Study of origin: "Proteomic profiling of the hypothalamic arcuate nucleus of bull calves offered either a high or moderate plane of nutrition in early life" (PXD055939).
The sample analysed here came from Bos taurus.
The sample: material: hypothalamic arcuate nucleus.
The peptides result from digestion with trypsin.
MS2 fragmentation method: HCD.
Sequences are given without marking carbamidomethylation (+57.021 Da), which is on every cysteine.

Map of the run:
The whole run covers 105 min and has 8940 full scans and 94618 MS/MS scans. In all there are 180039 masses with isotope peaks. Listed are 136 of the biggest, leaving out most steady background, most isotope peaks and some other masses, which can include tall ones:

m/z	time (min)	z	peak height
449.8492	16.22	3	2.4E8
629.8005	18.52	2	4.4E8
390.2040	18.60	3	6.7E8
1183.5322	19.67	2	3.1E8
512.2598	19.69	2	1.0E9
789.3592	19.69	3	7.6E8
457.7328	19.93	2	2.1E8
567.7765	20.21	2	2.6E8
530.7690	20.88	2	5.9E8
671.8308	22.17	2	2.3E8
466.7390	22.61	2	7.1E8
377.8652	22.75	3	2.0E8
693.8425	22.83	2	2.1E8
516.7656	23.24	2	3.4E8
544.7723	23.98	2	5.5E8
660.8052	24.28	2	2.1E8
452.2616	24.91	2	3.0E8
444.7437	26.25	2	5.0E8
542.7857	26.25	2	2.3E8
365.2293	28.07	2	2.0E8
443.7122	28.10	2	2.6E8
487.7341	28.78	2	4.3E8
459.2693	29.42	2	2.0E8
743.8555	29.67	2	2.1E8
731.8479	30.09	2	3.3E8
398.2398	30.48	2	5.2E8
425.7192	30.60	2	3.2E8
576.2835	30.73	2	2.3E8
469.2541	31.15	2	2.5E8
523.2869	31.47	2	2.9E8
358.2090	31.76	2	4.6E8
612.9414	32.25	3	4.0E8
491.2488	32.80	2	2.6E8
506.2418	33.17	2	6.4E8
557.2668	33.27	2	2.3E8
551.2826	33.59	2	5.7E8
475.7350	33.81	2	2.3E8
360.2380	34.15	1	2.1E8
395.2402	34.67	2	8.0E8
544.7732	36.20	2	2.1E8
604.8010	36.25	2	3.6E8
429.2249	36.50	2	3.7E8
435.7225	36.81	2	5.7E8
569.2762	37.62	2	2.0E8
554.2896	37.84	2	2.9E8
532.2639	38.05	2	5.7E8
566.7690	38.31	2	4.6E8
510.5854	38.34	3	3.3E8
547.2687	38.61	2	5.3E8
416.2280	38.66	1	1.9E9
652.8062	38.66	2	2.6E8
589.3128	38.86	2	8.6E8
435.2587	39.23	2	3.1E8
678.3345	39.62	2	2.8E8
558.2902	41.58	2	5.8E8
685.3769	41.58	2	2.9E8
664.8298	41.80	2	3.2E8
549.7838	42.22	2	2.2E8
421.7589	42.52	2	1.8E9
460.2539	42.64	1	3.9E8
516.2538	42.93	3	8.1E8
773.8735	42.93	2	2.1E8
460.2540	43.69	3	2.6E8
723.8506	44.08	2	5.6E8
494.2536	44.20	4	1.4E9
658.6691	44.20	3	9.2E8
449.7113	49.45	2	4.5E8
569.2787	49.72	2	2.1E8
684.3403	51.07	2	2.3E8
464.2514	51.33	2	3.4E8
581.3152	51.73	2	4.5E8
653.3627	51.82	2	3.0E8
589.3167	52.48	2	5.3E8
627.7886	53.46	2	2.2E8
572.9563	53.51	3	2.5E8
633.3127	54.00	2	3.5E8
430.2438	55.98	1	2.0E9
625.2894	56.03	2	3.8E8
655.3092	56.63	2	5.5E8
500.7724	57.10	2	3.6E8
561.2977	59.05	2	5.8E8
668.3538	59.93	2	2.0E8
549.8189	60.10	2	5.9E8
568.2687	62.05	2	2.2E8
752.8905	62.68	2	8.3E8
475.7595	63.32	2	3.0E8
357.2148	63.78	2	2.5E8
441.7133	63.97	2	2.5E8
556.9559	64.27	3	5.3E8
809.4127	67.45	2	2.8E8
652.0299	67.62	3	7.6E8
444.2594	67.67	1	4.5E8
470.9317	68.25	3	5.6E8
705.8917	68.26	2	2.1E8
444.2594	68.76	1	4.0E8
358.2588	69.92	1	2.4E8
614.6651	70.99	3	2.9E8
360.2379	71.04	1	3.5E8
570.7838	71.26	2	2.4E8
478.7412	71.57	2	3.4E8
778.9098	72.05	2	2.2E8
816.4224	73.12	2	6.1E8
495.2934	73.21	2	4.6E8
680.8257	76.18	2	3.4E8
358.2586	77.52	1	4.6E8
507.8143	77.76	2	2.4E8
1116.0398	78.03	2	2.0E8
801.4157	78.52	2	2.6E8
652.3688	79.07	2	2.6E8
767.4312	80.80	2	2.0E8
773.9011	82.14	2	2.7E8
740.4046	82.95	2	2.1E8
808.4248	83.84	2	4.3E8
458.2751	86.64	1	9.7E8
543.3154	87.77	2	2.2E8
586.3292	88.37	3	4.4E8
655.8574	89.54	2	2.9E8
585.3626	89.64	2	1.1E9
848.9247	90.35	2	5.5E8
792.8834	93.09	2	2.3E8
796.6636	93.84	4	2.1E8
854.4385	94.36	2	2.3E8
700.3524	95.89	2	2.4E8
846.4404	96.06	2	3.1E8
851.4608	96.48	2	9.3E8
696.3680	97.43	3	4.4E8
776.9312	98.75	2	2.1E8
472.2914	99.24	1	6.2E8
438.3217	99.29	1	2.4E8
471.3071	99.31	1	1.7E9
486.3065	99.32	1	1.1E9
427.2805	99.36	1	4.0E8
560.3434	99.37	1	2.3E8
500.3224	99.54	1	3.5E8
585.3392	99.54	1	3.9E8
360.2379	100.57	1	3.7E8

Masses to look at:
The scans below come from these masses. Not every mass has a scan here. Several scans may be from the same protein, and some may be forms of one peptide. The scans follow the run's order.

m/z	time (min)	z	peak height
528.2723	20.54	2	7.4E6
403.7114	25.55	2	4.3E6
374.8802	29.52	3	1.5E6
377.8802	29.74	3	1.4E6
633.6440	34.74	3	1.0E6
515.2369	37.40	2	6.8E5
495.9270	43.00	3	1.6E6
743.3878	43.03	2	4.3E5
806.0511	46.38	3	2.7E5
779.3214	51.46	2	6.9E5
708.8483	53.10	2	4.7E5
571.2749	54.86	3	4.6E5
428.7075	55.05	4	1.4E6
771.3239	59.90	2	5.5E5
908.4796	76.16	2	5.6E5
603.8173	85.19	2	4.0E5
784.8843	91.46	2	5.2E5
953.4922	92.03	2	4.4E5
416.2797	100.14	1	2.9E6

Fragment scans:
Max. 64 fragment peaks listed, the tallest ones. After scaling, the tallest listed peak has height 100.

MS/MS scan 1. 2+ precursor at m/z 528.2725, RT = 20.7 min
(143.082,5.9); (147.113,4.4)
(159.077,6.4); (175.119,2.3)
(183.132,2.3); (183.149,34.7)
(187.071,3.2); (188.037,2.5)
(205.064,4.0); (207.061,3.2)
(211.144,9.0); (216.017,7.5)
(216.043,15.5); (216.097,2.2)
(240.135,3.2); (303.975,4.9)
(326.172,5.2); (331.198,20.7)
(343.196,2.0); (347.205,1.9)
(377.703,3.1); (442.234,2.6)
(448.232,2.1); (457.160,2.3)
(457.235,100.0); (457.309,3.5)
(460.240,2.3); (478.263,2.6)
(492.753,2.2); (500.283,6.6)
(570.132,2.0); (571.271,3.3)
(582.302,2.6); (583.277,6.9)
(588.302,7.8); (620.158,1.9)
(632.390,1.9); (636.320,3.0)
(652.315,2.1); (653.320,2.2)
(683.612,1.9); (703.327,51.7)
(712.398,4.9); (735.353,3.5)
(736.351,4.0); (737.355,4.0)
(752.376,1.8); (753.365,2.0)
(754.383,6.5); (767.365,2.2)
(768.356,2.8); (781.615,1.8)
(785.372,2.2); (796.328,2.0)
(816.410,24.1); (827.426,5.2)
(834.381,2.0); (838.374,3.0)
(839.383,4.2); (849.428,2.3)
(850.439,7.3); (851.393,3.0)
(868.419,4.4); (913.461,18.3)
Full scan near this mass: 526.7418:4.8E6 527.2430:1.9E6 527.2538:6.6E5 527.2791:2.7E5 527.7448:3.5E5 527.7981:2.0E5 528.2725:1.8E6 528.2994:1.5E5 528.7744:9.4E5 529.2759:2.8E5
Candidates, best first:
- AAPIDQEPSK: 0.99
Ion assignments:
(143.082,5.9) (b2); (147.113,4.4) (y1)
(159.077,6.4) (?); (175.119,2.3) (?)
(183.132,2.3) (?); (183.149,34.7) (PI-CO internal)
(187.071,3.2) (?); (188.037,2.5) (?)
(205.064,4.0) (?); (207.061,3.2) (?)
(211.144,9.0) (PI internal); (216.017,7.5) (?)
(216.043,15.5) (?); (216.097,2.2) (?)
(240.135,3.2) (b3); (303.975,4.9) (?)
(326.172,5.2) (PID internal); (331.198,20.7) (y3)
(343.196,2.0) (?); (347.205,1.9) (?)
(377.703,3.1) (?); (442.234,2.6) (y4-H2O)
(448.232,2.1) (y8-H2O^2+); (457.160,2.3) (?)
(457.235,100.0) (y8^2+); (457.309,3.5) (?)
(460.240,2.3) (y4); (478.263,2.6) (?)
(492.753,2.2) (y9^2+); (500.283,6.6) (?)
(570.132,2.0) (?); (571.271,3.3) (y5-NH3)
(582.302,2.6) (?); (583.277,6.9) (?)
(588.302,7.8) (y5); (620.158,1.9) (?)
(632.390,1.9) (?); (636.320,3.0) (?)
(652.315,2.1) (?); (653.320,2.2) (?)
(683.612,1.9) (?); (703.327,51.7) (y6)
(712.398,4.9) (?); (735.353,3.5) (?)
(736.351,4.0) (?); (737.355,4.0) (?)
(752.376,1.8) (?); (753.365,2.0) (?)
(754.383,6.5) (?); (767.365,2.2) (?)
(768.356,2.8) (?); (781.615,1.8) (?)
(785.372,2.2) (?); (796.328,2.0) (?)
(816.410,24.1) (y7); (827.426,5.2) (?)
(834.381,2.0) (?); (838.374,3.0) (?)
(839.383,4.2) (?); (849.428,2.3) (?)
(850.439,7.3) (?); (851.393,3.0) (?)
(868.419,4.4) (?); (913.461,18.3) (y8)

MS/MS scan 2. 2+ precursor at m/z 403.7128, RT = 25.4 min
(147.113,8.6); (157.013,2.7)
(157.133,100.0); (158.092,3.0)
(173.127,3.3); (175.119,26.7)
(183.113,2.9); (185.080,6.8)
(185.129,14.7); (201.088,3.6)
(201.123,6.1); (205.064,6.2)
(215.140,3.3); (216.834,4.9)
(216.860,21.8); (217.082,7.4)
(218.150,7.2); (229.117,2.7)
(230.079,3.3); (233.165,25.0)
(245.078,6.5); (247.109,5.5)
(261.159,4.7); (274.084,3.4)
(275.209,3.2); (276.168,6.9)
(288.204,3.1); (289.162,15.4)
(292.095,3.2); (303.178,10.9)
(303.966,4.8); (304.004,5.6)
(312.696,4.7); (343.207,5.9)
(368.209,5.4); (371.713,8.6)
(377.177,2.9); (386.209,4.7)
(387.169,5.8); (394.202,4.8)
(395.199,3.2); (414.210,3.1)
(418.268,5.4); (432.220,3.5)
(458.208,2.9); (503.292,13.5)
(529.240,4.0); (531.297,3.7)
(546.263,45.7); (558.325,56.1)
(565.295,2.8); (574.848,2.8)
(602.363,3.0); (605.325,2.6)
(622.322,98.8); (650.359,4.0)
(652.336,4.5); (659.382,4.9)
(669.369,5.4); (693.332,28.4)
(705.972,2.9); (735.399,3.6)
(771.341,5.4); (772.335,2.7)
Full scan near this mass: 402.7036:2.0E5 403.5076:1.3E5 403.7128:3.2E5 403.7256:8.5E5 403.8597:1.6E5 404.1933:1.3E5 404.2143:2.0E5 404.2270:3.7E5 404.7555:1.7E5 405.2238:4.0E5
Candidates, best first:
- M(ox)GVNLTR: 0.85
Ion assignments:
(147.113,8.6) (?); (157.013,2.7) (?)
(157.133,100.0) (?); (158.092,3.0) (y1-NH3)
(173.127,3.3) (?); (175.119,26.7) (y1)
(183.113,2.9) (?); (185.080,6.8) (?)
(185.129,14.7) (?); (201.088,3.6) (?)
(201.123,6.1) (?); (205.064,6.2) (b2)
(215.140,3.3) (?); (216.834,4.9) (?)
(216.860,21.8) (?); (217.082,7.4) (?)
(218.150,7.2) (?); (229.117,2.7) (?)
(230.079,3.3) (?); (233.165,25.0) (?)
(245.078,6.5) (?); (247.109,5.5) (?)
(261.159,4.7) (?); (274.084,3.4) (?)
(275.209,3.2) (?); (276.168,6.9) (y2)
(288.204,3.1) (?); (289.162,15.4) (?)
(292.095,3.2) (?); (303.178,10.9) (?)
(303.966,4.8) (?); (304.004,5.6) (?)
(312.696,4.7) (?); (343.207,5.9) (?)
(368.209,5.4) (?); (371.713,8.6) (parent-CH4SO^2+)
(377.177,2.9) (?); (386.209,4.7) (?)
(387.169,5.8) (?); (394.202,4.8) (?)
(395.199,3.2) (parent-NH3^2+); (414.210,3.1) (?)
(418.268,5.4) (?); (432.220,3.5) (?)
(458.208,2.9) (?); (503.292,13.5) (y4)
(529.240,4.0) (?); (531.297,3.7) (?)
(546.263,45.7) (?); (558.325,56.1) (?)
(565.295,2.8) (?); (574.848,2.8) (?)
(602.363,3.0) (y5); (605.325,2.6) (?)
(622.322,98.8) (?); (650.359,4.0) (?)
(652.336,4.5) (?); (659.382,4.9) (y6)
(669.369,5.4) (?); (693.332,28.4) (?)
(705.972,2.9) (?); (735.399,3.6) (?)
(771.341,5.4) (?); (772.335,2.7) (?)

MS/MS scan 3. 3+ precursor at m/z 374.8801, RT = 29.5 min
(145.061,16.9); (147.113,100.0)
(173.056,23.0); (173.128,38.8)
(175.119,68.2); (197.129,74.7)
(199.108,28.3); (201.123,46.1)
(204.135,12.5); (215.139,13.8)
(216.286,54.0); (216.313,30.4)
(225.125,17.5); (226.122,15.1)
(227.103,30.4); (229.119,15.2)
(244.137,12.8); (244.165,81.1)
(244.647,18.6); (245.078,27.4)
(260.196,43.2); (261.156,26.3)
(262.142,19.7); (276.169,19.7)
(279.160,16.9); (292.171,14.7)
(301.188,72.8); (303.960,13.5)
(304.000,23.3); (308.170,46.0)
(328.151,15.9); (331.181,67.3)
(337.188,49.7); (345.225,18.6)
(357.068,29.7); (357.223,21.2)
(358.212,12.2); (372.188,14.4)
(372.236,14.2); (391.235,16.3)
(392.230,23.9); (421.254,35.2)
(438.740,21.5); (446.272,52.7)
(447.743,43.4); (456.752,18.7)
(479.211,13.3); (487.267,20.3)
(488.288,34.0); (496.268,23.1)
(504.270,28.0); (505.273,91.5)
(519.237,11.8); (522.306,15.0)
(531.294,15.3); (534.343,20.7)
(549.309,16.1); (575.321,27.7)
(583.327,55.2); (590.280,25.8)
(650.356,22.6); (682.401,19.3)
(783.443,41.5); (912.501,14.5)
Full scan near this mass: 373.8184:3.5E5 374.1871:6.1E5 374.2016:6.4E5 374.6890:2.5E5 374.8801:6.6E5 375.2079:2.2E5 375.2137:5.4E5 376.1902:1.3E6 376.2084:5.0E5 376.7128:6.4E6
Candidates, best first:
- LPETVHTAVR: 0.99
Ion assignments:
(145.061,16.9) (?); (147.113,100.0) (?)
(173.056,23.0) (?); (173.128,38.8) (?)
(175.119,68.2) (y1); (197.129,74.7) (?)
(199.108,28.3) (?); (201.123,46.1) (?)
(204.135,12.5) (?); (215.139,13.8) (?)
(216.286,54.0) (?); (216.313,30.4) (?)
(225.125,17.5) (?); (226.122,15.1) (?)
(227.103,30.4) (?); (229.119,15.2) (?)
(244.137,12.8) (?); (244.165,81.1) (?)
(244.647,18.6) (?); (245.078,27.4) (?)
(260.196,43.2) (?); (261.156,26.3) (?)
(262.142,19.7) (?); (276.169,19.7) (?)
(279.160,16.9) (?); (292.171,14.7) (y5^2+)
(301.188,72.8) (?); (303.960,13.5) (?)
(304.000,23.3) (?); (308.170,46.0) (?)
(328.151,15.9) (PET internal); (331.181,67.3) (?)
(337.188,49.7) (y9^3+); (345.225,18.6) (y3)
(357.068,29.7) (?); (357.223,21.2) (?)
(358.212,12.2) (?); (372.188,14.4) (?)
(372.236,14.2) (?); (391.235,16.3) (?)
(392.230,23.9) (y7^2+); (421.254,35.2) (?)
(438.740,21.5) (?); (446.272,52.7) (y4)
(447.743,43.4) (y8-H2O^2+); (456.752,18.7) (y8^2+)
(479.211,13.3) (?); (487.267,20.3) (?)
(488.288,34.0) (?); (496.268,23.1) (y9-H2O^2+)
(504.270,28.0) (?); (505.273,91.5) (y9^2+)
(519.237,11.8) (?); (522.306,15.0) (?)
(531.294,15.3) (?); (534.343,20.7) (?)
(549.309,16.1) (?); (575.321,27.7) (?)
(583.327,55.2) (y5); (590.280,25.8) (?)
(650.356,22.6) (?); (682.401,19.3) (y6)
(783.443,41.5) (y7); (912.501,14.5) (y8)

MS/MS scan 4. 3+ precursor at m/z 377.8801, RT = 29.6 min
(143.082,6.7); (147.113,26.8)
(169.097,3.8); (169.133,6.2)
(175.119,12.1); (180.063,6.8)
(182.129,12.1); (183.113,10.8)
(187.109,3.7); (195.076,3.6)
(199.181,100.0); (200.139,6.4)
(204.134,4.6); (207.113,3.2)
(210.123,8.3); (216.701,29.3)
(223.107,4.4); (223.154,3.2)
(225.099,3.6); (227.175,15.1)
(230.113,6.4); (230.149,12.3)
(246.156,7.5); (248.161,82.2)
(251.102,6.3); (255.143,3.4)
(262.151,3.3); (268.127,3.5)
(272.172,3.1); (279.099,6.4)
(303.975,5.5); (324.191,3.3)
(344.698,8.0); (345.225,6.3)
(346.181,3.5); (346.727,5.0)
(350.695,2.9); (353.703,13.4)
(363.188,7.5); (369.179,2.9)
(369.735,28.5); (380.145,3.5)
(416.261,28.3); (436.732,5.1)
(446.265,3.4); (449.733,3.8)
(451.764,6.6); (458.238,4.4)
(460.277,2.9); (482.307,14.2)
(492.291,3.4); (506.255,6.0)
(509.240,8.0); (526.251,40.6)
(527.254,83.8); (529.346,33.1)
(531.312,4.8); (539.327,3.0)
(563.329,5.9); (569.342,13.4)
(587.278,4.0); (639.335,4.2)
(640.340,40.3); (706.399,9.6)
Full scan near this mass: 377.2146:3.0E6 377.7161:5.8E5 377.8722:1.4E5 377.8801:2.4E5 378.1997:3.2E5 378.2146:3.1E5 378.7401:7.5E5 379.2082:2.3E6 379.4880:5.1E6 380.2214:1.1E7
Candidates, best first:
- TQPVHSPLPR: 0.90
Ion assignments:
(143.082,6.7) (?); (147.113,26.8) (?)
(169.097,3.8) (?); (169.133,6.2) (?)
(175.119,12.1) (y1); (180.063,6.8) (?)
(182.129,12.1) (?); (183.113,10.8) (?)
(187.109,3.7) (?); (195.076,3.6) (?)
(199.181,100.0) (?); (200.139,6.4) (?)
(204.134,4.6) (?); (207.113,3.2) (?)
(210.123,8.3) (?); (216.701,29.3) (?)
(223.107,4.4) (?); (223.154,3.2) (?)
(225.099,3.6) (?); (227.175,15.1) (?)
(230.113,6.4) (b2); (230.149,12.3) (?)
(246.156,7.5) (?); (248.161,82.2) (?)
(251.102,6.3) (?); (255.143,3.4) (y2-NH3)
(262.151,3.3) (?); (268.127,3.5) (?)
(272.172,3.1) (y2); (279.099,6.4) (?)
(303.975,5.5) (?); (324.191,3.3) (?)
(344.698,8.0) (y6-H2O^2+); (345.225,6.3) (?)
(346.181,3.5) (?); (346.727,5.0) (?)
(350.695,2.9) (?); (353.703,13.4) (y6^2+)
(363.188,7.5) (?); (369.179,2.9) (?)
(369.735,28.5) (?); (380.145,3.5) (?)
(416.261,28.3) (?); (436.732,5.1) (?)
(446.265,3.4) (?); (449.733,3.8) (?)
(451.764,6.6) (y8^2+); (458.238,4.4) (?)
(460.277,2.9) (?); (482.307,14.2) (y4)
(492.291,3.4) (?); (506.255,6.0) (?)
(509.240,8.0) (?); (526.251,40.6) (?)
(527.254,83.8) (?); (529.346,33.1) (?)
(531.312,4.8) (?); (539.327,3.0) (?)
(563.329,5.9) (?); (569.342,13.4) (y5)
(587.278,4.0) (?); (639.335,4.2) (?)
(640.340,40.3) (?); (706.399,9.6) (y6)

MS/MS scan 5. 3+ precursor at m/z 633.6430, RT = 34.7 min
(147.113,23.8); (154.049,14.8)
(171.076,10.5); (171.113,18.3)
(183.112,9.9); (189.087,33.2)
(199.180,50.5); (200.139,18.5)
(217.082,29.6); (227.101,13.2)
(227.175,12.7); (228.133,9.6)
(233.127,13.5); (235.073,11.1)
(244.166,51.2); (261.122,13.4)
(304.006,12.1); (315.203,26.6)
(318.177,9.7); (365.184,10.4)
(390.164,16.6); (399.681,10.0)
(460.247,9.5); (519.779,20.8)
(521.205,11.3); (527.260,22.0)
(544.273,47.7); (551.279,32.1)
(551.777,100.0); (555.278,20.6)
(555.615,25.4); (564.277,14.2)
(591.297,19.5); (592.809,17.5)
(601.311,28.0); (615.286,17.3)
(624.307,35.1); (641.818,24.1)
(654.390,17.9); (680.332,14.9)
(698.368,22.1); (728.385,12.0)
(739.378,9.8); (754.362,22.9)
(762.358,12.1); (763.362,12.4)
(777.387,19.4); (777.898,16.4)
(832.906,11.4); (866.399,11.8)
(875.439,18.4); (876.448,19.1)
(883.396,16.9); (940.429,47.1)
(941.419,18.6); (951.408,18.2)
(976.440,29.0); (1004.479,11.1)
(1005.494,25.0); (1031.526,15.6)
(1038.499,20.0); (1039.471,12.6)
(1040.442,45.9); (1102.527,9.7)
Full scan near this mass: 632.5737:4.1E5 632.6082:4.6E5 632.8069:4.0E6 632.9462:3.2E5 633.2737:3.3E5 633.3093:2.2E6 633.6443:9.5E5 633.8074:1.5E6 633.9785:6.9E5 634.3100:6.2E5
Candidates, best first:
- SEQGTLTSSESHPEAIPK selected as M+1: 0.80
Ion assignments:
(147.113,23.8) (y1); (154.049,14.8) (?)
(171.076,10.5) (?); (171.113,18.3) (?)
(183.112,9.9) (?); (189.087,33.2) (a2)
(199.180,50.5) (?); (200.139,18.5) (?)
(217.082,29.6) (b2); (227.101,13.2) (?)
(227.175,12.7) (?); (228.133,9.6) (?)
(233.127,13.5) (?); (235.073,11.1) (?)
(244.166,51.2) (y2); (261.122,13.4) (?)
(304.006,12.1) (?); (315.203,26.6) (?)
(318.177,9.7) (?); (365.184,10.4) (?)
(390.164,16.6) (?); (399.681,10.0) (?)
(460.247,9.5) (?); (519.779,20.8) (?)
(521.205,11.3) (?); (527.260,22.0) (?)
(544.273,47.7) (?); (551.279,32.1) (?)
(551.777,100.0) (?); (555.278,20.6) (?)
(555.615,25.4) (?); (564.277,14.2) (?)
(591.297,19.5) (y11^2+); (592.809,17.5) (?)
(601.311,28.0) (?); (615.286,17.3) (?)
(624.307,35.1) (?); (641.818,24.1) (y12^2+)
(654.390,17.9) (y6); (680.332,14.9) (?)
(698.368,22.1) (y13^2+); (728.385,12.0) (?)
(739.378,9.8) (?); (754.362,22.9) (?)
(762.358,12.1) (?); (763.362,12.4) (?)
(777.387,19.4) (y15^2+); (777.898,16.4) (?)
(832.906,11.4) (y16-NH3^2+); (866.399,11.8) (?)
(875.439,18.4) (?); (876.448,19.1) (?)
(883.396,16.9) (?); (940.429,47.1) (?)
(941.419,18.6) (?); (951.408,18.2) (?)
(976.440,29.0) (?); (1004.479,11.1) (?)
(1005.494,25.0) (?); (1031.526,15.6) (?)
(1038.499,20.0) (?); (1039.471,12.6) (?)
(1040.442,45.9) (?); (1102.527,9.7) (?)

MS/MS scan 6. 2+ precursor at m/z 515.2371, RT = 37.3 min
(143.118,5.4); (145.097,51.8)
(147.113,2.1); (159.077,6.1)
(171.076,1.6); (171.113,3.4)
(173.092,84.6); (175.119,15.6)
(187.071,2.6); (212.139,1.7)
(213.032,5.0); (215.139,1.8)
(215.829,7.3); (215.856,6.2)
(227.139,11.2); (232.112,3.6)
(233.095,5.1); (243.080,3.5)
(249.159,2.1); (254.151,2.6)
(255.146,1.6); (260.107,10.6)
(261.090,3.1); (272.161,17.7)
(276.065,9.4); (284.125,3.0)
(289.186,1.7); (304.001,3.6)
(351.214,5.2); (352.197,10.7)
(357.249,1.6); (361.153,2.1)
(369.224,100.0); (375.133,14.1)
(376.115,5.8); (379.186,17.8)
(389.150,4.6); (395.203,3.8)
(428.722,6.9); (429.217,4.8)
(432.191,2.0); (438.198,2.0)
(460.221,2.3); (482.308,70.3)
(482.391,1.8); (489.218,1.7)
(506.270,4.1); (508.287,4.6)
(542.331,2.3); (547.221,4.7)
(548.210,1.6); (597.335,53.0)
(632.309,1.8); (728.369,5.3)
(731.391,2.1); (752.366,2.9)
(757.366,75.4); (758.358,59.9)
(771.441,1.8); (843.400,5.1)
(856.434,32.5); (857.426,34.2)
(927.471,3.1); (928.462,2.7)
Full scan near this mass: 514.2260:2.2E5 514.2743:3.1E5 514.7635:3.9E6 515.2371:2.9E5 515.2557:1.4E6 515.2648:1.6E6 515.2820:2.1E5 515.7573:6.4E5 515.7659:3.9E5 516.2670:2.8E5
Candidates, best first:
- DADGYIYGR: 0.90
Ion assignments:
(143.118,5.4) (?); (145.097,51.8) (?)
(147.113,2.1) (?); (159.077,6.1) (a2)
(171.076,1.6) (?); (171.113,3.4) (?)
(173.092,84.6) (?); (175.119,15.6) (y1)
(187.071,2.6) (b2); (212.139,1.7) (?)
(213.032,5.0) (?); (215.139,1.8) (?)
(215.829,7.3) (?); (215.856,6.2) (?)
(227.139,11.2) (?); (232.112,3.6) (?)
(233.095,5.1) (?); (243.080,3.5) (?)
(249.159,2.1) (?); (254.151,2.6) (?)
(255.146,1.6) (?); (260.107,10.6) (?)
(261.090,3.1) (?); (272.161,17.7) (?)
(276.065,9.4) (?); (284.125,3.0) (?)
(289.186,1.7) (?); (304.001,3.6) (?)
(351.214,5.2) (?); (352.197,10.7) (?)
(357.249,1.6) (?); (361.153,2.1) (?)
(369.224,100.0) (?); (375.133,14.1) (?)
(376.115,5.8) (?); (379.186,17.8) (?)
(389.150,4.6) (?); (395.203,3.8) (y3)
(428.722,6.9) (?); (429.217,4.8) (?)
(432.191,2.0) (?); (438.198,2.0) (?)
(460.221,2.3) (?); (482.308,70.3) (?)
(482.391,1.8) (?); (489.218,1.7) (?)
(506.270,4.1) (?); (508.287,4.6) (y4)
(542.331,2.3) (?); (547.221,4.7) (?)
(548.210,1.6) (?); (597.335,53.0) (?)
(632.309,1.8) (?); (728.369,5.3) (y6)
(731.391,2.1) (?); (752.366,2.9) (?)
(757.366,75.4) (?); (758.358,59.9) (?)
(771.441,1.8) (?); (843.400,5.1) (y7)
(856.434,32.5) (?); (857.426,34.2) (?)
(927.471,3.1) (?); (928.462,2.7) (?)
Probable second peptide in the scan: TAVCDIPPR, 2+, precursor 514.76. Ions: b2 173.092, b3 272.161, y3 369.224, b4 432.191, y4 482.308, b5 547.221, y5 597.335, y6 757.366, y7 856.434, y8 927.471

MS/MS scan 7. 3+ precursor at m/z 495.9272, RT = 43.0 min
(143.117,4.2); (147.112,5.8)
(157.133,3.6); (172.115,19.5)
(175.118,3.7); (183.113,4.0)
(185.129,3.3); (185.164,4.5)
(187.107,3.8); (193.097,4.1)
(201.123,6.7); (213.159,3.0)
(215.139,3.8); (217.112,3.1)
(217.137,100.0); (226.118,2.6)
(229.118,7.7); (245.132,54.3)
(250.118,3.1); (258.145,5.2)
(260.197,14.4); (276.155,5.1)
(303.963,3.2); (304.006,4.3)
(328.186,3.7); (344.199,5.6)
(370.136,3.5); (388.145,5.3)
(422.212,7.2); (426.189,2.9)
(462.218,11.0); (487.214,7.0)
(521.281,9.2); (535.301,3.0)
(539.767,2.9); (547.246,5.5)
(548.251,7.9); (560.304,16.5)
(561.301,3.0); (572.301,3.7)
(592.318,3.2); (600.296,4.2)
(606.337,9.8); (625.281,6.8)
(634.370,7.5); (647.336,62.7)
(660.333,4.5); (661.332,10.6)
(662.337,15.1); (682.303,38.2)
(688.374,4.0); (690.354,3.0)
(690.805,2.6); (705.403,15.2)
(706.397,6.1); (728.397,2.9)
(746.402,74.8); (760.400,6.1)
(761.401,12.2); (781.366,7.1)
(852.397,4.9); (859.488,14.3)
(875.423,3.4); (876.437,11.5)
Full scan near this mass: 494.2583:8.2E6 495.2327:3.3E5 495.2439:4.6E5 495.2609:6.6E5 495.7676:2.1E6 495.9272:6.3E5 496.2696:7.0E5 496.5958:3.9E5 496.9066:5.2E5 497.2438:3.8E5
Candidates, best first:
- VNHAVLAVGYGEEK: 0.99
Ion assignments:
(143.117,4.2) (?); (147.112,5.8) (y1)
(157.133,3.6) (?); (172.115,19.5) (?)
(175.118,3.7) (?); (183.113,4.0) (?)
(185.129,3.3) (?); (185.164,4.5) (?)
(187.107,3.8) (?); (193.097,4.1) (?)
(201.123,6.7) (?); (213.159,3.0) (?)
(215.139,3.8) (?); (217.112,3.1) (?)
(217.137,100.0) (?); (226.118,2.6) (?)
(229.118,7.7) (?); (245.132,54.3) (?)
(250.118,3.1) (?); (258.145,5.2) (y2-H2O)
(260.197,14.4) (?); (276.155,5.1) (y2)
(303.963,3.2) (?); (304.006,4.3) (?)
(328.186,3.7) (?); (344.199,5.6) (b7-H2O^2+)
(370.136,3.5) (?); (388.145,5.3) (?)
(422.212,7.2) (b4); (426.189,2.9) (?)
(462.218,11.0) (y4); (487.214,7.0) (?)
(521.281,9.2) (b5); (535.301,3.0) (?)
(539.767,2.9) (?); (547.246,5.5) (?)
(548.251,7.9) (?); (560.304,16.5) (?)
(561.301,3.0) (?); (572.301,3.7) (?)
(592.318,3.2) (?); (600.296,4.2) (?)
(606.337,9.8) (?); (625.281,6.8) (y5)
(634.370,7.5) (b6); (647.336,62.7) (?)
(660.333,4.5) (?); (661.332,10.6) (b13-H2O^2+)
(662.337,15.1) (?); (682.303,38.2) (y6)
(688.374,4.0) (b7-NH3); (690.354,3.0) (?)
(690.805,2.6) (?); (705.403,15.2) (b7)
(706.397,6.1) (?); (728.397,2.9) (?)
(746.402,74.8) (?); (760.400,6.1) (?)
(761.401,12.2) (?); (781.366,7.1) (y7)
(852.397,4.9) (y8); (859.488,14.3) (?)
(875.423,3.4) (?); (876.437,11.5) (?)

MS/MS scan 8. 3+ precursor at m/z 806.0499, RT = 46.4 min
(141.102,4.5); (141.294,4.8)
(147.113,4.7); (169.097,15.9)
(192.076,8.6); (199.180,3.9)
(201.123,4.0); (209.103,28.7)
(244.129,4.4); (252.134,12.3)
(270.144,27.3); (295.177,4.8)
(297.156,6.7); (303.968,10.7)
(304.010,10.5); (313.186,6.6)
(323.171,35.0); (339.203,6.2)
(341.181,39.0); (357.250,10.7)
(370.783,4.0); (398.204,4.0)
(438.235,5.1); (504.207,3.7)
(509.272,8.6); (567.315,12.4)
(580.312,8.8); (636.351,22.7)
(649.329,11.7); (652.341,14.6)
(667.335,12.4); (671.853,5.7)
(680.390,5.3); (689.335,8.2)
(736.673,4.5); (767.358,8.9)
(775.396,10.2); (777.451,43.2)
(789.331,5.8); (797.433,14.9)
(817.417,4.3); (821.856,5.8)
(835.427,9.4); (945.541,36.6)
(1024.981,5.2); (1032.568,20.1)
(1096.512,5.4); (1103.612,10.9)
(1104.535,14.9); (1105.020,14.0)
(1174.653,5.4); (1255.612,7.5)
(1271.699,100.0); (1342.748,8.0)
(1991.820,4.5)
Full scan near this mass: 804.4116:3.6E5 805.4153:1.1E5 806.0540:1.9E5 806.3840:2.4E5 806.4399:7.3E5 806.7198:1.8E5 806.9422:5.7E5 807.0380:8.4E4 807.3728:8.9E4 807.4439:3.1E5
Candidates, best first:
- AHPLQLDPSSDSSNSIDGPDHVK: 0.90
Ion assignments:
(141.102,4.5) (?); (141.294,4.8) (?)
(147.113,4.7) (y1); (169.097,15.9) (?)
(192.076,8.6) (?); (199.180,3.9) (?)
(201.123,4.0) (?); (209.103,28.7) (b2)
(244.129,4.4) (?); (252.134,12.3) (?)
(270.144,27.3) (?); (295.177,4.8) (?)
(297.156,6.7) (?); (303.968,10.7) (?)
(304.010,10.5) (?); (313.186,6.6) (?)
(323.171,35.0) (?); (339.203,6.2) (?)
(341.181,39.0) (?); (357.250,10.7) (?)
(370.783,4.0) (?); (398.204,4.0) (?)
(438.235,5.1) (?); (504.207,3.7) (?)
(509.272,8.6) (?); (567.315,12.4) (?)
(580.312,8.8) (?); (636.351,22.7) (?)
(649.329,11.7) (?); (652.341,14.6) (y6)
(667.335,12.4) (?); (671.853,5.7) (?)
(680.390,5.3) (?); (689.335,8.2) (?)
(736.673,4.5) (?); (767.358,8.9) (y7)
(775.396,10.2) (b7); (777.451,43.2) (?)
(789.331,5.8) (?); (797.433,14.9) (?)
(817.417,4.3) (?); (821.856,5.8) (?)
(835.427,9.4) (?); (945.541,36.6) (?)
(1024.981,5.2) (?); (1032.568,20.1) (?)
(1096.512,5.4) (?); (1103.612,10.9) (?)
(1104.535,14.9) (y21^2+); (1105.020,14.0) (?)
(1174.653,5.4) (?); (1255.612,7.5) (y12)
(1271.699,100.0) (?); (1342.748,8.0) (?)
(1991.820,4.5) (?)

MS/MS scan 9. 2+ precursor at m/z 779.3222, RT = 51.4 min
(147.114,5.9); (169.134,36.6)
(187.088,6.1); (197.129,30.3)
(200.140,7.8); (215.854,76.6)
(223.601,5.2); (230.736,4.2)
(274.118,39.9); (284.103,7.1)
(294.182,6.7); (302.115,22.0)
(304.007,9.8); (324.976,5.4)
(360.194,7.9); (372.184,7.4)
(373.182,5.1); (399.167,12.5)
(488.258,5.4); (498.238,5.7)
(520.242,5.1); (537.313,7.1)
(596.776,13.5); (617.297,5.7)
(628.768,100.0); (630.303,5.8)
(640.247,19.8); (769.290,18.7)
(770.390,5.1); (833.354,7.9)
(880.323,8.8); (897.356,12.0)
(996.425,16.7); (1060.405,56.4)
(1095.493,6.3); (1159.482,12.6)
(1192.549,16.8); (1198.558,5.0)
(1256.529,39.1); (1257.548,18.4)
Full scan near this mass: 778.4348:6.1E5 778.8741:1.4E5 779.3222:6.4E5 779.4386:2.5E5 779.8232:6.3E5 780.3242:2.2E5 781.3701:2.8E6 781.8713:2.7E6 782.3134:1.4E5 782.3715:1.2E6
Candidates, best first:
- DWPVYQEGCM(ox)EK: 0.99
Ion assignments:
(147.114,5.9) (y1); (169.134,36.6) (PV-CO internal)
(187.088,6.1) (?); (197.129,30.3) (PV internal)
(200.140,7.8) (?); (215.854,76.6) (?)
(223.601,5.2) (?); (230.736,4.2) (?)
(274.118,39.9) (a2); (284.103,7.1) (b2-H2O)
(294.182,6.7) (?); (302.115,22.0) (b2)
(304.007,9.8) (?); (324.976,5.4) (?)
(360.194,7.9) (PVY internal); (372.184,7.4) (?)
(373.182,5.1) (?); (399.167,12.5) (b3)
(488.258,5.4) (?); (498.238,5.7) (b4)
(520.242,5.1) (VYQE internal); (537.313,7.1) (?)
(596.776,13.5) (y10-CH4SO^2+); (617.297,5.7) (PVYQE internal)
(628.768,100.0) (y10^2+); (630.303,5.8) (?)
(640.247,19.8) (y5); (769.290,18.7) (y6)
(770.390,5.1) (?); (833.354,7.9) (y7-CH4SO)
(880.323,8.8) (y7-NH3); (897.356,12.0) (y7)
(996.425,16.7) (?); (1060.405,56.4) (y8)
(1095.493,6.3) (?); (1159.482,12.6) (y9)
(1192.549,16.8) (?); (1198.558,5.0) (?)
(1256.529,39.1) (y10); (1257.548,18.4) (?)

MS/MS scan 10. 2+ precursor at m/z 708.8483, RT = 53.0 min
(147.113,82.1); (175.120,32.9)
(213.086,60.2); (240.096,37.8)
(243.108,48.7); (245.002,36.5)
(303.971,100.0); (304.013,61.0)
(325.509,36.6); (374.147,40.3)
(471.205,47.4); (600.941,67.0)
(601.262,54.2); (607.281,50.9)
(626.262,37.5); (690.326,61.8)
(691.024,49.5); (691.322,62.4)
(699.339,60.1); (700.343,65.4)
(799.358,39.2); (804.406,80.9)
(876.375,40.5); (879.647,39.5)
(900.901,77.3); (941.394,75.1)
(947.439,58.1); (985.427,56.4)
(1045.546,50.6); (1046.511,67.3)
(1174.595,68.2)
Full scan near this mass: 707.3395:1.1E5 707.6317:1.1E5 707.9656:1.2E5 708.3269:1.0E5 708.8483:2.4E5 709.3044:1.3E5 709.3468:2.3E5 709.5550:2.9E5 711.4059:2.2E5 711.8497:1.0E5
Candidates, best first:
- NQEQILQEVCR: 0.99
Ion assignments:
(147.113,82.1) (?); (175.120,32.9) (y1)
(213.086,60.2) (?); (240.096,37.8) (?)
(243.108,48.7) (b2); (245.002,36.5) (?)
(303.971,100.0) (?); (304.013,61.0) (?)
(325.509,36.6) (?); (374.147,40.3) (?)
(471.205,47.4) (?); (600.941,67.0) (?)
(601.262,54.2) (?); (607.281,50.9) (?)
(626.262,37.5) (?); (690.326,61.8) (?)
(691.024,49.5) (?); (691.322,62.4) (y5)
(699.339,60.1) (?); (700.343,65.4) (parent-NH3^2+)
(799.358,39.2) (?); (804.406,80.9) (y6)
(876.375,40.5) (?); (879.647,39.5) (?)
(900.901,77.3) (?); (941.394,75.1) (?)
(947.439,58.1) (?); (985.427,56.4) (?)
(1045.546,50.6) (y8); (1046.511,67.3) (?)
(1174.595,68.2) (y9)

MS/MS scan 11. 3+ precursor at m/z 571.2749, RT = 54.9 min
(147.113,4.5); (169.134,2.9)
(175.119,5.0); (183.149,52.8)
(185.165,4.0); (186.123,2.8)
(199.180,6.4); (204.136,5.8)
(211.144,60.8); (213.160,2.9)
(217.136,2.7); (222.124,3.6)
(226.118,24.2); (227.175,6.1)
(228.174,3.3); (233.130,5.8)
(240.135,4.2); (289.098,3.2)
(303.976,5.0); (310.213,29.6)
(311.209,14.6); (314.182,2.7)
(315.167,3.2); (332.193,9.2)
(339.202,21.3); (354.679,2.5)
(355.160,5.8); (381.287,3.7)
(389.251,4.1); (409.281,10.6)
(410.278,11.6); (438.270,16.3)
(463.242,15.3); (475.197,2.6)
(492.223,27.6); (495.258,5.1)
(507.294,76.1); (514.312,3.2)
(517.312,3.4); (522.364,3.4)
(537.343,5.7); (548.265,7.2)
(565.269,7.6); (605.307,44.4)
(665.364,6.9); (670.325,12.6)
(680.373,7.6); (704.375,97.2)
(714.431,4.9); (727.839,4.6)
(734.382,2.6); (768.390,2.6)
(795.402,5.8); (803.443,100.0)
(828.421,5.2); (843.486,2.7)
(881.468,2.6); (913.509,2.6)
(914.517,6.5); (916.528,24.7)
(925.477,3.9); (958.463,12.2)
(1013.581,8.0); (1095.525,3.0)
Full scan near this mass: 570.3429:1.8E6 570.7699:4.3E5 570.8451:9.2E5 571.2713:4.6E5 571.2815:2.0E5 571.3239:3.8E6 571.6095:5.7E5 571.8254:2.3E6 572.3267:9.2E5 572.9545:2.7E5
Candidates, best first:
- EKDPFHYDYQTLR: 0.90
Ion assignments:
(147.113,4.5) (?); (169.134,2.9) (?)
(175.119,5.0) (y1); (183.149,52.8) (?)
(185.165,4.0) (?); (186.123,2.8) (y3-H2O^2+)
(199.180,6.4) (?); (204.136,5.8) (?)
(211.144,60.8) (?); (213.160,2.9) (?)
(217.136,2.7) (?); (222.124,3.6) (?)
(226.118,24.2) (?); (227.175,6.1) (?)
(228.174,3.3) (?); (233.130,5.8) (?)
(240.135,4.2) (b2-H2O); (289.098,3.2) (?)
(303.976,5.0) (?); (310.213,29.6) (?)
(311.209,14.6) (?); (314.182,2.7) (?)
(315.167,3.2) (?); (332.193,9.2) (?)
(339.202,21.3) (?); (354.679,2.5) (?)
(355.160,5.8) (b3-H2O); (381.287,3.7) (?)
(389.251,4.1) (y3); (409.281,10.6) (?)
(410.278,11.6) (?); (438.270,16.3) (?)
(463.242,15.3) (?); (475.197,2.6) (?)
(492.223,27.6) (?); (495.258,5.1) (?)
(507.294,76.1) (?); (514.312,3.2) (?)
(517.312,3.4) (y4); (522.364,3.4) (?)
(537.343,5.7) (?); (548.265,7.2) (y8^2+)
(565.269,7.6) (parent-H2O^3+); (605.307,44.4) (?)
(665.364,6.9) (?); (670.325,12.6) (y10^2+)
(680.373,7.6) (y5); (704.375,97.2) (?)
(714.431,4.9) (?); (727.839,4.6) (y11^2+)
(734.382,2.6) (?); (768.390,2.6) (?)
(795.402,5.8) (y6); (803.443,100.0) (?)
(828.421,5.2) (?); (843.486,2.7) (?)
(881.468,2.6) (?); (913.509,2.6) (?)
(914.517,6.5) (?); (916.528,24.7) (?)
(925.477,3.9) (?); (958.463,12.2) (y7)
(1013.581,8.0) (?); (1095.525,3.0) (y8)
Probable second peptide in the scan: ESPYGLSFNK, 2+, precursor 571.28. Ions: y1 147.113, y4 495.258, y6 665.364, y7 828.421, y8 925.477

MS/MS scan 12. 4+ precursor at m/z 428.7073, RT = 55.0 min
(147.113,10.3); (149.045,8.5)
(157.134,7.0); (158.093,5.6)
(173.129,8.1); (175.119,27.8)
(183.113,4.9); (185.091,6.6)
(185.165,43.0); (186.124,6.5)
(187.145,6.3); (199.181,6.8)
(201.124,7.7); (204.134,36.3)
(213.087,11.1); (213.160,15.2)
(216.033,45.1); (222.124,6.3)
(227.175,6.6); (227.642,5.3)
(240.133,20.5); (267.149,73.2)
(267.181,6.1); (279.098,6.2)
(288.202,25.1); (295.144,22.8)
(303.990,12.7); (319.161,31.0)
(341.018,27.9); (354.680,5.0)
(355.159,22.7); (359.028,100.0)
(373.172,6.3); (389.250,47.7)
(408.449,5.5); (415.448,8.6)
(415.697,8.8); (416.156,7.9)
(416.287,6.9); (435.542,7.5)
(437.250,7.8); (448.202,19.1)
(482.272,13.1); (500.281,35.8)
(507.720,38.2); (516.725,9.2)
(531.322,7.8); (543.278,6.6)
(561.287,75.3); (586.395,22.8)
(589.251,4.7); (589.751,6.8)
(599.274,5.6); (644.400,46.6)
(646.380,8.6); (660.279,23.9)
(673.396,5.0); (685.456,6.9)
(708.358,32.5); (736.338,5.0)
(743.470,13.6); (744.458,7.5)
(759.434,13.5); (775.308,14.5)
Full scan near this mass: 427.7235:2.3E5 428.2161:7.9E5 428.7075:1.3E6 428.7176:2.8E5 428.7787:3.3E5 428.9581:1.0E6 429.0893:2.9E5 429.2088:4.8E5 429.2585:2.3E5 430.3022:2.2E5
Candidates, best first:
- EKDPFHYDYQTLR: 0.90
Ion assignments:
(147.113,10.3) (?); (149.045,8.5) (?)
(157.134,7.0) (?); (158.093,5.6) (y1-NH3)
(173.129,8.1) (?); (175.119,27.8) (y1)
(183.113,4.9) (?); (185.091,6.6) (?)
(185.165,43.0) (?); (186.124,6.5) (y3-H2O^2+)
(187.145,6.3) (?); (199.181,6.8) (?)
(201.124,7.7) (?); (204.134,36.3) (?)
(213.087,11.1) (?); (213.160,15.2) (?)
(216.033,45.1) (?); (222.124,6.3) (?)
(227.175,6.6) (?); (227.642,5.3) (?)
(240.133,20.5) (b2-H2O); (267.149,73.2) (?)
(267.181,6.1) (?); (279.098,6.2) (?)
(288.202,25.1) (y2); (295.144,22.8) (?)
(303.990,12.7) (?); (319.161,31.0) (?)
(341.018,27.9) (?); (354.680,5.0) (?)
(355.159,22.7) (b3-H2O); (359.028,100.0) (?)
(373.172,6.3) (b3); (389.250,47.7) (y3)
(408.449,5.5) (?); (415.448,8.6) (?)
(415.697,8.8) (?); (416.156,7.9) (HYD internal)
(416.287,6.9) (?); (435.542,7.5) (?)
(437.250,7.8) (?); (448.202,19.1) (?)
(482.272,13.1) (?); (500.281,35.8) (y4-NH3)
(507.720,38.2) (b8-H2O^2+); (516.725,9.2) (b8^2+)
(531.322,7.8) (?); (543.278,6.6) (?)
(561.287,75.3) (?); (586.395,22.8) (?)
(589.251,4.7) (b9-H2O^2+); (589.751,6.8) (b9-H2O^2+ isotope)
(599.274,5.6) (?); (644.400,46.6) (?)
(646.380,8.6) (?); (660.279,23.9) (PFHYD internal)
(673.396,5.0) (?); (685.456,6.9) (?)
(708.358,32.5) (?); (736.338,5.0) (b6-H2O)
(743.470,13.6) (?); (744.458,7.5) (?)
(759.434,13.5) (?); (775.308,14.5) (?)

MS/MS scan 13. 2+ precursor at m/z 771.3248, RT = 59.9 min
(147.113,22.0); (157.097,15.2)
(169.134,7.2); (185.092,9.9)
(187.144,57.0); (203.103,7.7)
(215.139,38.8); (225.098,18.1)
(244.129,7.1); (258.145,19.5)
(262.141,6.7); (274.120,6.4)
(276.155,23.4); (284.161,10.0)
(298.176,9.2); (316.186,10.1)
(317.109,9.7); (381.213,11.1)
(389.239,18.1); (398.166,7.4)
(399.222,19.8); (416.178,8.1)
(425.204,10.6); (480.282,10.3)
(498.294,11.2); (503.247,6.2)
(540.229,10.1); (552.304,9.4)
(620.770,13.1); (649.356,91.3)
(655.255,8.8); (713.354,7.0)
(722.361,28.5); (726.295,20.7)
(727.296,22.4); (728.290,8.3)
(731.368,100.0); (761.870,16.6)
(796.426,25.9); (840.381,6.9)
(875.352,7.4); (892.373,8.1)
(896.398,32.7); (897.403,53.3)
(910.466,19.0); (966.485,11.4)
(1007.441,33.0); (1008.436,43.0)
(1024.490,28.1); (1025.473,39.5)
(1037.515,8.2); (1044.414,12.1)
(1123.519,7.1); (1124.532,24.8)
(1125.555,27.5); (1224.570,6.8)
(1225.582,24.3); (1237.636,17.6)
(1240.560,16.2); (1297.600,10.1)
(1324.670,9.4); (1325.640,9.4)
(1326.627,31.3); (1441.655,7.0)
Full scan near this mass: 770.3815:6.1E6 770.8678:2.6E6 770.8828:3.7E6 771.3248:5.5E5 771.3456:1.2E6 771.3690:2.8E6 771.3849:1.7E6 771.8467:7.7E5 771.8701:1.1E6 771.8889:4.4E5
Against scan 9, this peptide measures about 15.99 Da lighter. Shared peaks include scan 9's y1. Shifted by that mass, divided by the ion's charge: that scan's y8 to 1044.414, y10^2+ to 620.770.
Candidates, best first:
- DWPVYQEGCMEK: 0.90
Ion assignments:
(147.113,22.0) (y1); (157.097,15.2) (?)
(169.134,7.2) (?); (185.092,9.9) (?)
(187.144,57.0) (?); (203.103,7.7) (?)
(215.139,38.8) (?); (225.098,18.1) (?)
(244.129,7.1) (?); (258.145,19.5) (y2-H2O)
(262.141,6.7) (?); (274.120,6.4) (a2)
(276.155,23.4) (y2); (284.161,10.0) (?)
(298.176,9.2) (?); (316.186,10.1) (?)
(317.109,9.7) (?); (381.213,11.1) (?)
(389.239,18.1) (?); (398.166,7.4) (?)
(399.222,19.8) (?); (416.178,8.1) (?)
(425.204,10.6) (?); (480.282,10.3) (?)
(498.294,11.2) (?); (503.247,6.2) (?)
(540.229,10.1) (?); (552.304,9.4) (?)
(620.770,13.1) (y10^2+); (649.356,91.3) (?)
(655.255,8.8) (?); (713.354,7.0) (?)
(722.361,28.5) (?); (726.295,20.7) (?)
(727.296,22.4) (?); (728.290,8.3) (?)
(731.368,100.0) (?); (761.870,16.6) (?)
(796.426,25.9) (?); (840.381,6.9) (?)
(875.352,7.4) (?); (892.373,8.1) (?)
(896.398,32.7) (?); (897.403,53.3) (?)
(910.466,19.0) (?); (966.485,11.4) (?)
(1007.441,33.0) (?); (1008.436,43.0) (?)
(1024.490,28.1) (?); (1025.473,39.5) (?)
(1037.515,8.2) (?); (1044.414,12.1) (y8)
(1123.519,7.1) (?); (1124.532,24.8) (?)
(1125.555,27.5) (?); (1224.570,6.8) (?)
(1225.582,24.3) (?); (1237.636,17.6) (?)
(1240.560,16.2) (?); (1297.600,10.1) (?)
(1324.670,9.4) (?); (1325.640,9.4) (?)
(1326.627,31.3) (?); (1441.655,7.0) (?)
Probable second peptide in the scan: VGSGDTNNFPYLEK, 2+, precursor 770.87. Ions: b2 157.097, b3 244.129, y3 389.239, b5 416.178, y4 552.304, y5 649.356, y6 796.426, b9 892.373, y7 910.466, y9 1125.555, y11 1297.600, y13 1441.655

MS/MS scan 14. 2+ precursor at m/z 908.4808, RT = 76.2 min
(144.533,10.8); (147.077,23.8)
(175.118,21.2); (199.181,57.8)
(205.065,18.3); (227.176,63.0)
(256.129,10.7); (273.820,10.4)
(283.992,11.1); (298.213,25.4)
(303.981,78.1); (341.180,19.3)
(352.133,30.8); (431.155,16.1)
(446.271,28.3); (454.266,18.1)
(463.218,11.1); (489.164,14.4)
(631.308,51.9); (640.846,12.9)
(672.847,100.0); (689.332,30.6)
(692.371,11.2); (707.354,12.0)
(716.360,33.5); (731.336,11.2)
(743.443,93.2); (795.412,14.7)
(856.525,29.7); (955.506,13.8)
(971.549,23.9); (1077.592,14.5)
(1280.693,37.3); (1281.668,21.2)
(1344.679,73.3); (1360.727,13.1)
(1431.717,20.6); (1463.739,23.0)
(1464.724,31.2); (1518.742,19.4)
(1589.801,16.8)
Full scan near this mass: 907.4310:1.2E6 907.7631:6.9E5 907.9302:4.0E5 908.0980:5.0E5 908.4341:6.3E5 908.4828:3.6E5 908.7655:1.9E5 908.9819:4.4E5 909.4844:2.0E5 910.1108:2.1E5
Candidates, best first:
- IIASSPEM(ox)DLPTVSALR: 0.99
Ion assignments:
(144.533,10.8) (?); (147.077,23.8) (?)
(175.118,21.2) (y1); (199.181,57.8) (a2)
(205.065,18.3) (?); (227.176,63.0) (b2)
(256.129,10.7) (?); (273.820,10.4) (?)
(283.992,11.1) (?); (298.213,25.4) (b3)
(303.981,78.1) (?); (341.180,19.3) (?)
(352.133,30.8) (?); (431.155,16.1) (?)
(446.271,28.3) (y4); (454.266,18.1) (b5-H2O)
(463.218,11.1) (?); (489.164,14.4) (PEM(ox)D internal)
(631.308,51.9) (?); (640.846,12.9) (y12-CH4SO^2+)
(672.847,100.0) (y12^2+); (689.332,30.6) (?)
(692.371,11.2) (?); (707.354,12.0) (y13-H2O^2+)
(716.360,33.5) (y13^2+); (731.336,11.2) (?)
(743.443,93.2) (y7); (795.412,14.7) (?)
(856.525,29.7) (y8); (955.506,13.8) (?)
(971.549,23.9) (y9); (1077.592,14.5) (?)
(1280.693,37.3) (?); (1281.668,21.2) (?)
(1344.679,73.3) (y12); (1360.727,13.1) (?)
(1431.717,20.6) (y13); (1463.739,23.0) (?)
(1464.724,31.2) (?); (1518.742,19.4) (y14)
(1589.801,16.8) (y15)

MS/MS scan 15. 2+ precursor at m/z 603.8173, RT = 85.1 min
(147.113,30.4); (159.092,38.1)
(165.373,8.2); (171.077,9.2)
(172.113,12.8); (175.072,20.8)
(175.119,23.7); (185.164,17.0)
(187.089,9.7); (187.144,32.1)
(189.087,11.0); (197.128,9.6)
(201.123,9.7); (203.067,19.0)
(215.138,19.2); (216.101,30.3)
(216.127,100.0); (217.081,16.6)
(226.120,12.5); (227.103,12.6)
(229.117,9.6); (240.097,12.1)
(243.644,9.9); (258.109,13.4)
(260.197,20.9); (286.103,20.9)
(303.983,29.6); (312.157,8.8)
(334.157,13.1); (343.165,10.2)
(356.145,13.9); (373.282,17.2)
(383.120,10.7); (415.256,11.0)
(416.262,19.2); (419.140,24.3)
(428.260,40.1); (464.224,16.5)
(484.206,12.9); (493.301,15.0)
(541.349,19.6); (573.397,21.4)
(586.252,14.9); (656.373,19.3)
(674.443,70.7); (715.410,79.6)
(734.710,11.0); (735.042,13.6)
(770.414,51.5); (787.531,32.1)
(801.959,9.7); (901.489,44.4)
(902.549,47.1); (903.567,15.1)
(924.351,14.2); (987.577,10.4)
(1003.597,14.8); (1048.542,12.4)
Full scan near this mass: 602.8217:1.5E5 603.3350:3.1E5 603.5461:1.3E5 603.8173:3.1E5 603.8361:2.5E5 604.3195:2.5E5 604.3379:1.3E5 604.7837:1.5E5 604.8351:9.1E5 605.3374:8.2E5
Candidates, best first:
- ASFWLGELQR: 0.85
Ion assignments:
(147.113,30.4) (?); (159.092,38.1) (imm(W))
(165.373,8.2) (?); (171.077,9.2) (?)
(172.113,12.8) (?); (175.072,20.8) (?)
(175.119,23.7) (y1); (185.164,17.0) (?)
(187.089,9.7) (?); (187.144,32.1) (?)
(189.087,11.0) (?); (197.128,9.6) (?)
(201.123,9.7) (?); (203.067,19.0) (?)
(215.138,19.2) (?); (216.101,30.3) (?)
(216.127,100.0) (?); (217.081,16.6) (?)
(226.120,12.5) (?); (227.103,12.6) (?)
(229.117,9.6) (?); (240.097,12.1) (?)
(243.644,9.9) (?); (258.109,13.4) (?)
(260.197,20.9) (?); (286.103,20.9) (?)
(303.983,29.6) (?); (312.157,8.8) (?)
(334.157,13.1) (?); (343.165,10.2) (?)
(356.145,13.9) (?); (373.282,17.2) (?)
(383.120,10.7) (?); (415.256,11.0) (?)
(416.262,19.2) (y3); (419.140,24.3) (?)
(428.260,40.1) (?); (464.224,16.5) (?)
(484.206,12.9) (?); (493.301,15.0) (?)
(541.349,19.6) (?); (573.397,21.4) (?)
(586.252,14.9) (?); (656.373,19.3) (?)
(674.443,70.7) (?); (715.410,79.6) (y6)
(734.710,11.0) (?); (735.042,13.6) (?)
(770.414,51.5) (?); (787.531,32.1) (?)
(801.959,9.7) (?); (901.489,44.4) (y7)
(902.549,47.1) (?); (903.567,15.1) (?)
(924.351,14.2) (?); (987.577,10.4) (?)
(1003.597,14.8) (?); (1048.542,12.4) (?)

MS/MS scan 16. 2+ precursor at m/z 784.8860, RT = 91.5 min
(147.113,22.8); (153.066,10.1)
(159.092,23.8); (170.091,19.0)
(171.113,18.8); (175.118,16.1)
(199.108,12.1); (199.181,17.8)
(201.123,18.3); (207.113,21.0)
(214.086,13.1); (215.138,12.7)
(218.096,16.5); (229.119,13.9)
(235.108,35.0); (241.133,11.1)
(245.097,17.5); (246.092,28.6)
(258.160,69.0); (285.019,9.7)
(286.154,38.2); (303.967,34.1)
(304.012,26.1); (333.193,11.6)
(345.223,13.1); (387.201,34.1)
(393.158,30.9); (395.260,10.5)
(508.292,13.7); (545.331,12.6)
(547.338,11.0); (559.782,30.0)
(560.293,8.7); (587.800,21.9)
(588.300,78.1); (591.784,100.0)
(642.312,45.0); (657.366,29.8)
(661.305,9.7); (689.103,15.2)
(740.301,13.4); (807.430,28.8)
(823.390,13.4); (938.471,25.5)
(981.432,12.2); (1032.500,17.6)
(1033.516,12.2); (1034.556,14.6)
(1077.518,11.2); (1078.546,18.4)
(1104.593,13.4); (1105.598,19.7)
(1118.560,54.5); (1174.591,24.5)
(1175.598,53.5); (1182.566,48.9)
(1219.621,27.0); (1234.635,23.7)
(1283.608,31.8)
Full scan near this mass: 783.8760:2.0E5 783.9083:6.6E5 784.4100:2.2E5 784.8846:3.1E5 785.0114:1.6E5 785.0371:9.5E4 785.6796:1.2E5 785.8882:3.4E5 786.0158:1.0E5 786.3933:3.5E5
Candidates, best first:
- WVTPM(ox)MGELYGLR: 0.95
Ion assignments:
(147.113,22.8) (?); (153.066,10.1) (?)
(159.092,23.8) (imm(W)); (170.091,19.0) (?)
(171.113,18.8) (?); (175.118,16.1) (y1)
(199.108,12.1) (?); (199.181,17.8) (?)
(201.123,18.3) (?); (207.113,21.0) (?)
(214.086,13.1) (?); (215.138,12.7) (?)
(218.096,16.5) (?); (229.119,13.9) (?)
(235.108,35.0) (?); (241.133,11.1) (?)
(245.097,17.5) (?); (246.092,28.6) (?)
(258.160,69.0) (a2); (285.019,9.7) (?)
(286.154,38.2) (b2); (303.967,34.1) (?)
(304.012,26.1) (?); (333.193,11.6) (?)
(345.223,13.1) (y3); (387.201,34.1) (b3)
(393.158,30.9) (?); (395.260,10.5) (?)
(508.292,13.7) (?); (545.331,12.6) (?)
(547.338,11.0) (?); (559.782,30.0) (y10-CH4SO^2+)
(560.293,8.7) (?); (587.800,21.9) (?)
(588.300,78.1) (?); (591.784,100.0) (y10^2+)
(642.312,45.0) (y11^2+); (657.366,29.8) (?)
(661.305,9.7) (?); (689.103,15.2) (?)
(740.301,13.4) (?); (807.430,28.8) (y7)
(823.390,13.4) (?); (938.471,25.5) (y8)
(981.432,12.2) (?); (1032.500,17.6) (?)
(1033.516,12.2) (?); (1034.556,14.6) (?)
(1077.518,11.2) (?); (1078.546,18.4) (?)
(1104.593,13.4) (?); (1105.598,19.7) (?)
(1118.560,54.5) (y10-CH4SO); (1174.591,24.5) (?)
(1175.598,53.5) (?); (1182.566,48.9) (y10)
(1219.621,27.0) (?); (1234.635,23.7) (?)
(1283.608,31.8) (y11)

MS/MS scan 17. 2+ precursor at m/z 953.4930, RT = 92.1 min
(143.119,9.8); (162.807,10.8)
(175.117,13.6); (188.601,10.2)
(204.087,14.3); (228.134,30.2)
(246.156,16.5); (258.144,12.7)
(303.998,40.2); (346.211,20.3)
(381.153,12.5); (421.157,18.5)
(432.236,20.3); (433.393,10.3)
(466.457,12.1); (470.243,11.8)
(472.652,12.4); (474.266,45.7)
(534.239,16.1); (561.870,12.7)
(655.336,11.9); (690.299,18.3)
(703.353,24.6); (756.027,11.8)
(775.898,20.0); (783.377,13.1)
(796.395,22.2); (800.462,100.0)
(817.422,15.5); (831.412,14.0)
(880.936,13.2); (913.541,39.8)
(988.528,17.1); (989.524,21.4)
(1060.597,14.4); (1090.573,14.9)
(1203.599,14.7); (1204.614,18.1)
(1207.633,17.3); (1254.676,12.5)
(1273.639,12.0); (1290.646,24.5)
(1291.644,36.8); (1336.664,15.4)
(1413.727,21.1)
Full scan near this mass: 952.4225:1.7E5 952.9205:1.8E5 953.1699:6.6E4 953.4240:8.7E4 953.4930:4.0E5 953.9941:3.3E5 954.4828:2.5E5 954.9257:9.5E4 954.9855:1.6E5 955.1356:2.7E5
Candidates, best first:
- LNLDNEM(ox)FIGGLVGAAQK: 0.90
Ion assignments:
(143.119,9.8) (?); (162.807,10.8) (?)
(175.117,13.6) (?); (188.601,10.2) (?)
(204.087,14.3) (?); (228.134,30.2) (b2)
(246.156,16.5) (?); (258.144,12.7) (y2-NH3)
(303.998,40.2) (?); (346.211,20.3) (y3)
(381.153,12.5) (?); (421.157,18.5) (?)
(432.236,20.3) (?); (433.393,10.3) (?)
(466.457,12.1) (?); (470.243,11.8) (?)
(472.652,12.4) (?); (474.266,45.7) (y5)
(534.239,16.1) (?); (561.870,12.7) (?)
(655.336,11.9) (?); (690.299,18.3) (?)
(703.353,24.6) (?); (756.027,11.8) (?)
(775.898,20.0) (?); (783.377,13.1) (y15^2+)
(796.395,22.2) (?); (800.462,100.0) (y9)
(817.422,15.5) (?); (831.412,14.0) (y16-NH3^2+)
(880.936,13.2) (?); (913.541,39.8) (y10)
(988.528,17.1) (?); (989.524,21.4) (?)
(1060.597,14.4) (y11); (1090.573,14.9) (?)
(1203.599,14.7) (?); (1204.614,18.1) (?)
(1207.633,17.3) (y12); (1254.676,12.5) (?)
(1273.639,12.0) (?); (1290.646,24.5) (?)
(1291.644,36.8) (?); (1336.664,15.4) (?)
(1413.727,21.1) (?)

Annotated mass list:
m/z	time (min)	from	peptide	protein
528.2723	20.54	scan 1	AAPIDQEPSK	SARS1
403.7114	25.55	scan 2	M(ox)GVNLTR	PYCR2
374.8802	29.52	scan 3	LPETVHTAVR	TNPO3
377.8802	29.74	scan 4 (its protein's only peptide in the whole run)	TQPVHSPLPR	Neural cell adhesion molecule homolog (Q7M2T3) (rests on one peptide)
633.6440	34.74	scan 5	SEQGTLTSSESHPEAIPK selected as M+1 (uncertain)	DLGAP4, if the peptide is right
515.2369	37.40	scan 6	DADGYIYGR	ACY1
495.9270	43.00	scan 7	VNHAVLAVGYGEEK	CTSH
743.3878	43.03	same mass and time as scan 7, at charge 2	VNHAVLAVGYGEEK	CTSH
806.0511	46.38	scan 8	AHPLQLDPSSDSSNSIDGPDHVK	TRAPPC8
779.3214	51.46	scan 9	DWPVYQEGCM(ox)EK	CD82
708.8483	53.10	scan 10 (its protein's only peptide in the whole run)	NQEQILQEVCR	TMT1A (rests on one peptide)
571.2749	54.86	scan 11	EKDPFHYDYQTLR	FXYD6
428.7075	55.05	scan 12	EKDPFHYDYQTLR	FXYD6
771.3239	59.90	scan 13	DWPVYQEGCMEK	CD82
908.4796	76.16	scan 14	IIASSPEM(ox)DLPTVSALR	PYCR2
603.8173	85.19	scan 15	ASFWLGELQR	TNPO3
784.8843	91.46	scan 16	WVTPM(ox)MGELYGLR	NDUFA13
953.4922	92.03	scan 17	LNLDNEM(ox)FIGGLVGAAQK	CNTNAP1
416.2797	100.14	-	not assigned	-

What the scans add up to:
- Scans 2 and 14: 2 peptides of Pyrroline-5-carboxylate reductase 2 (PYCR2, Q17QJ7). These scans cover residues 30-46 and 48-54 of its 320 residues.
- Scans 3 and 15: 2 peptides of Transportin-3 (TNPO3, A5D7C4). These scans cover residues 30-39 and 469-478 of its 923 residues.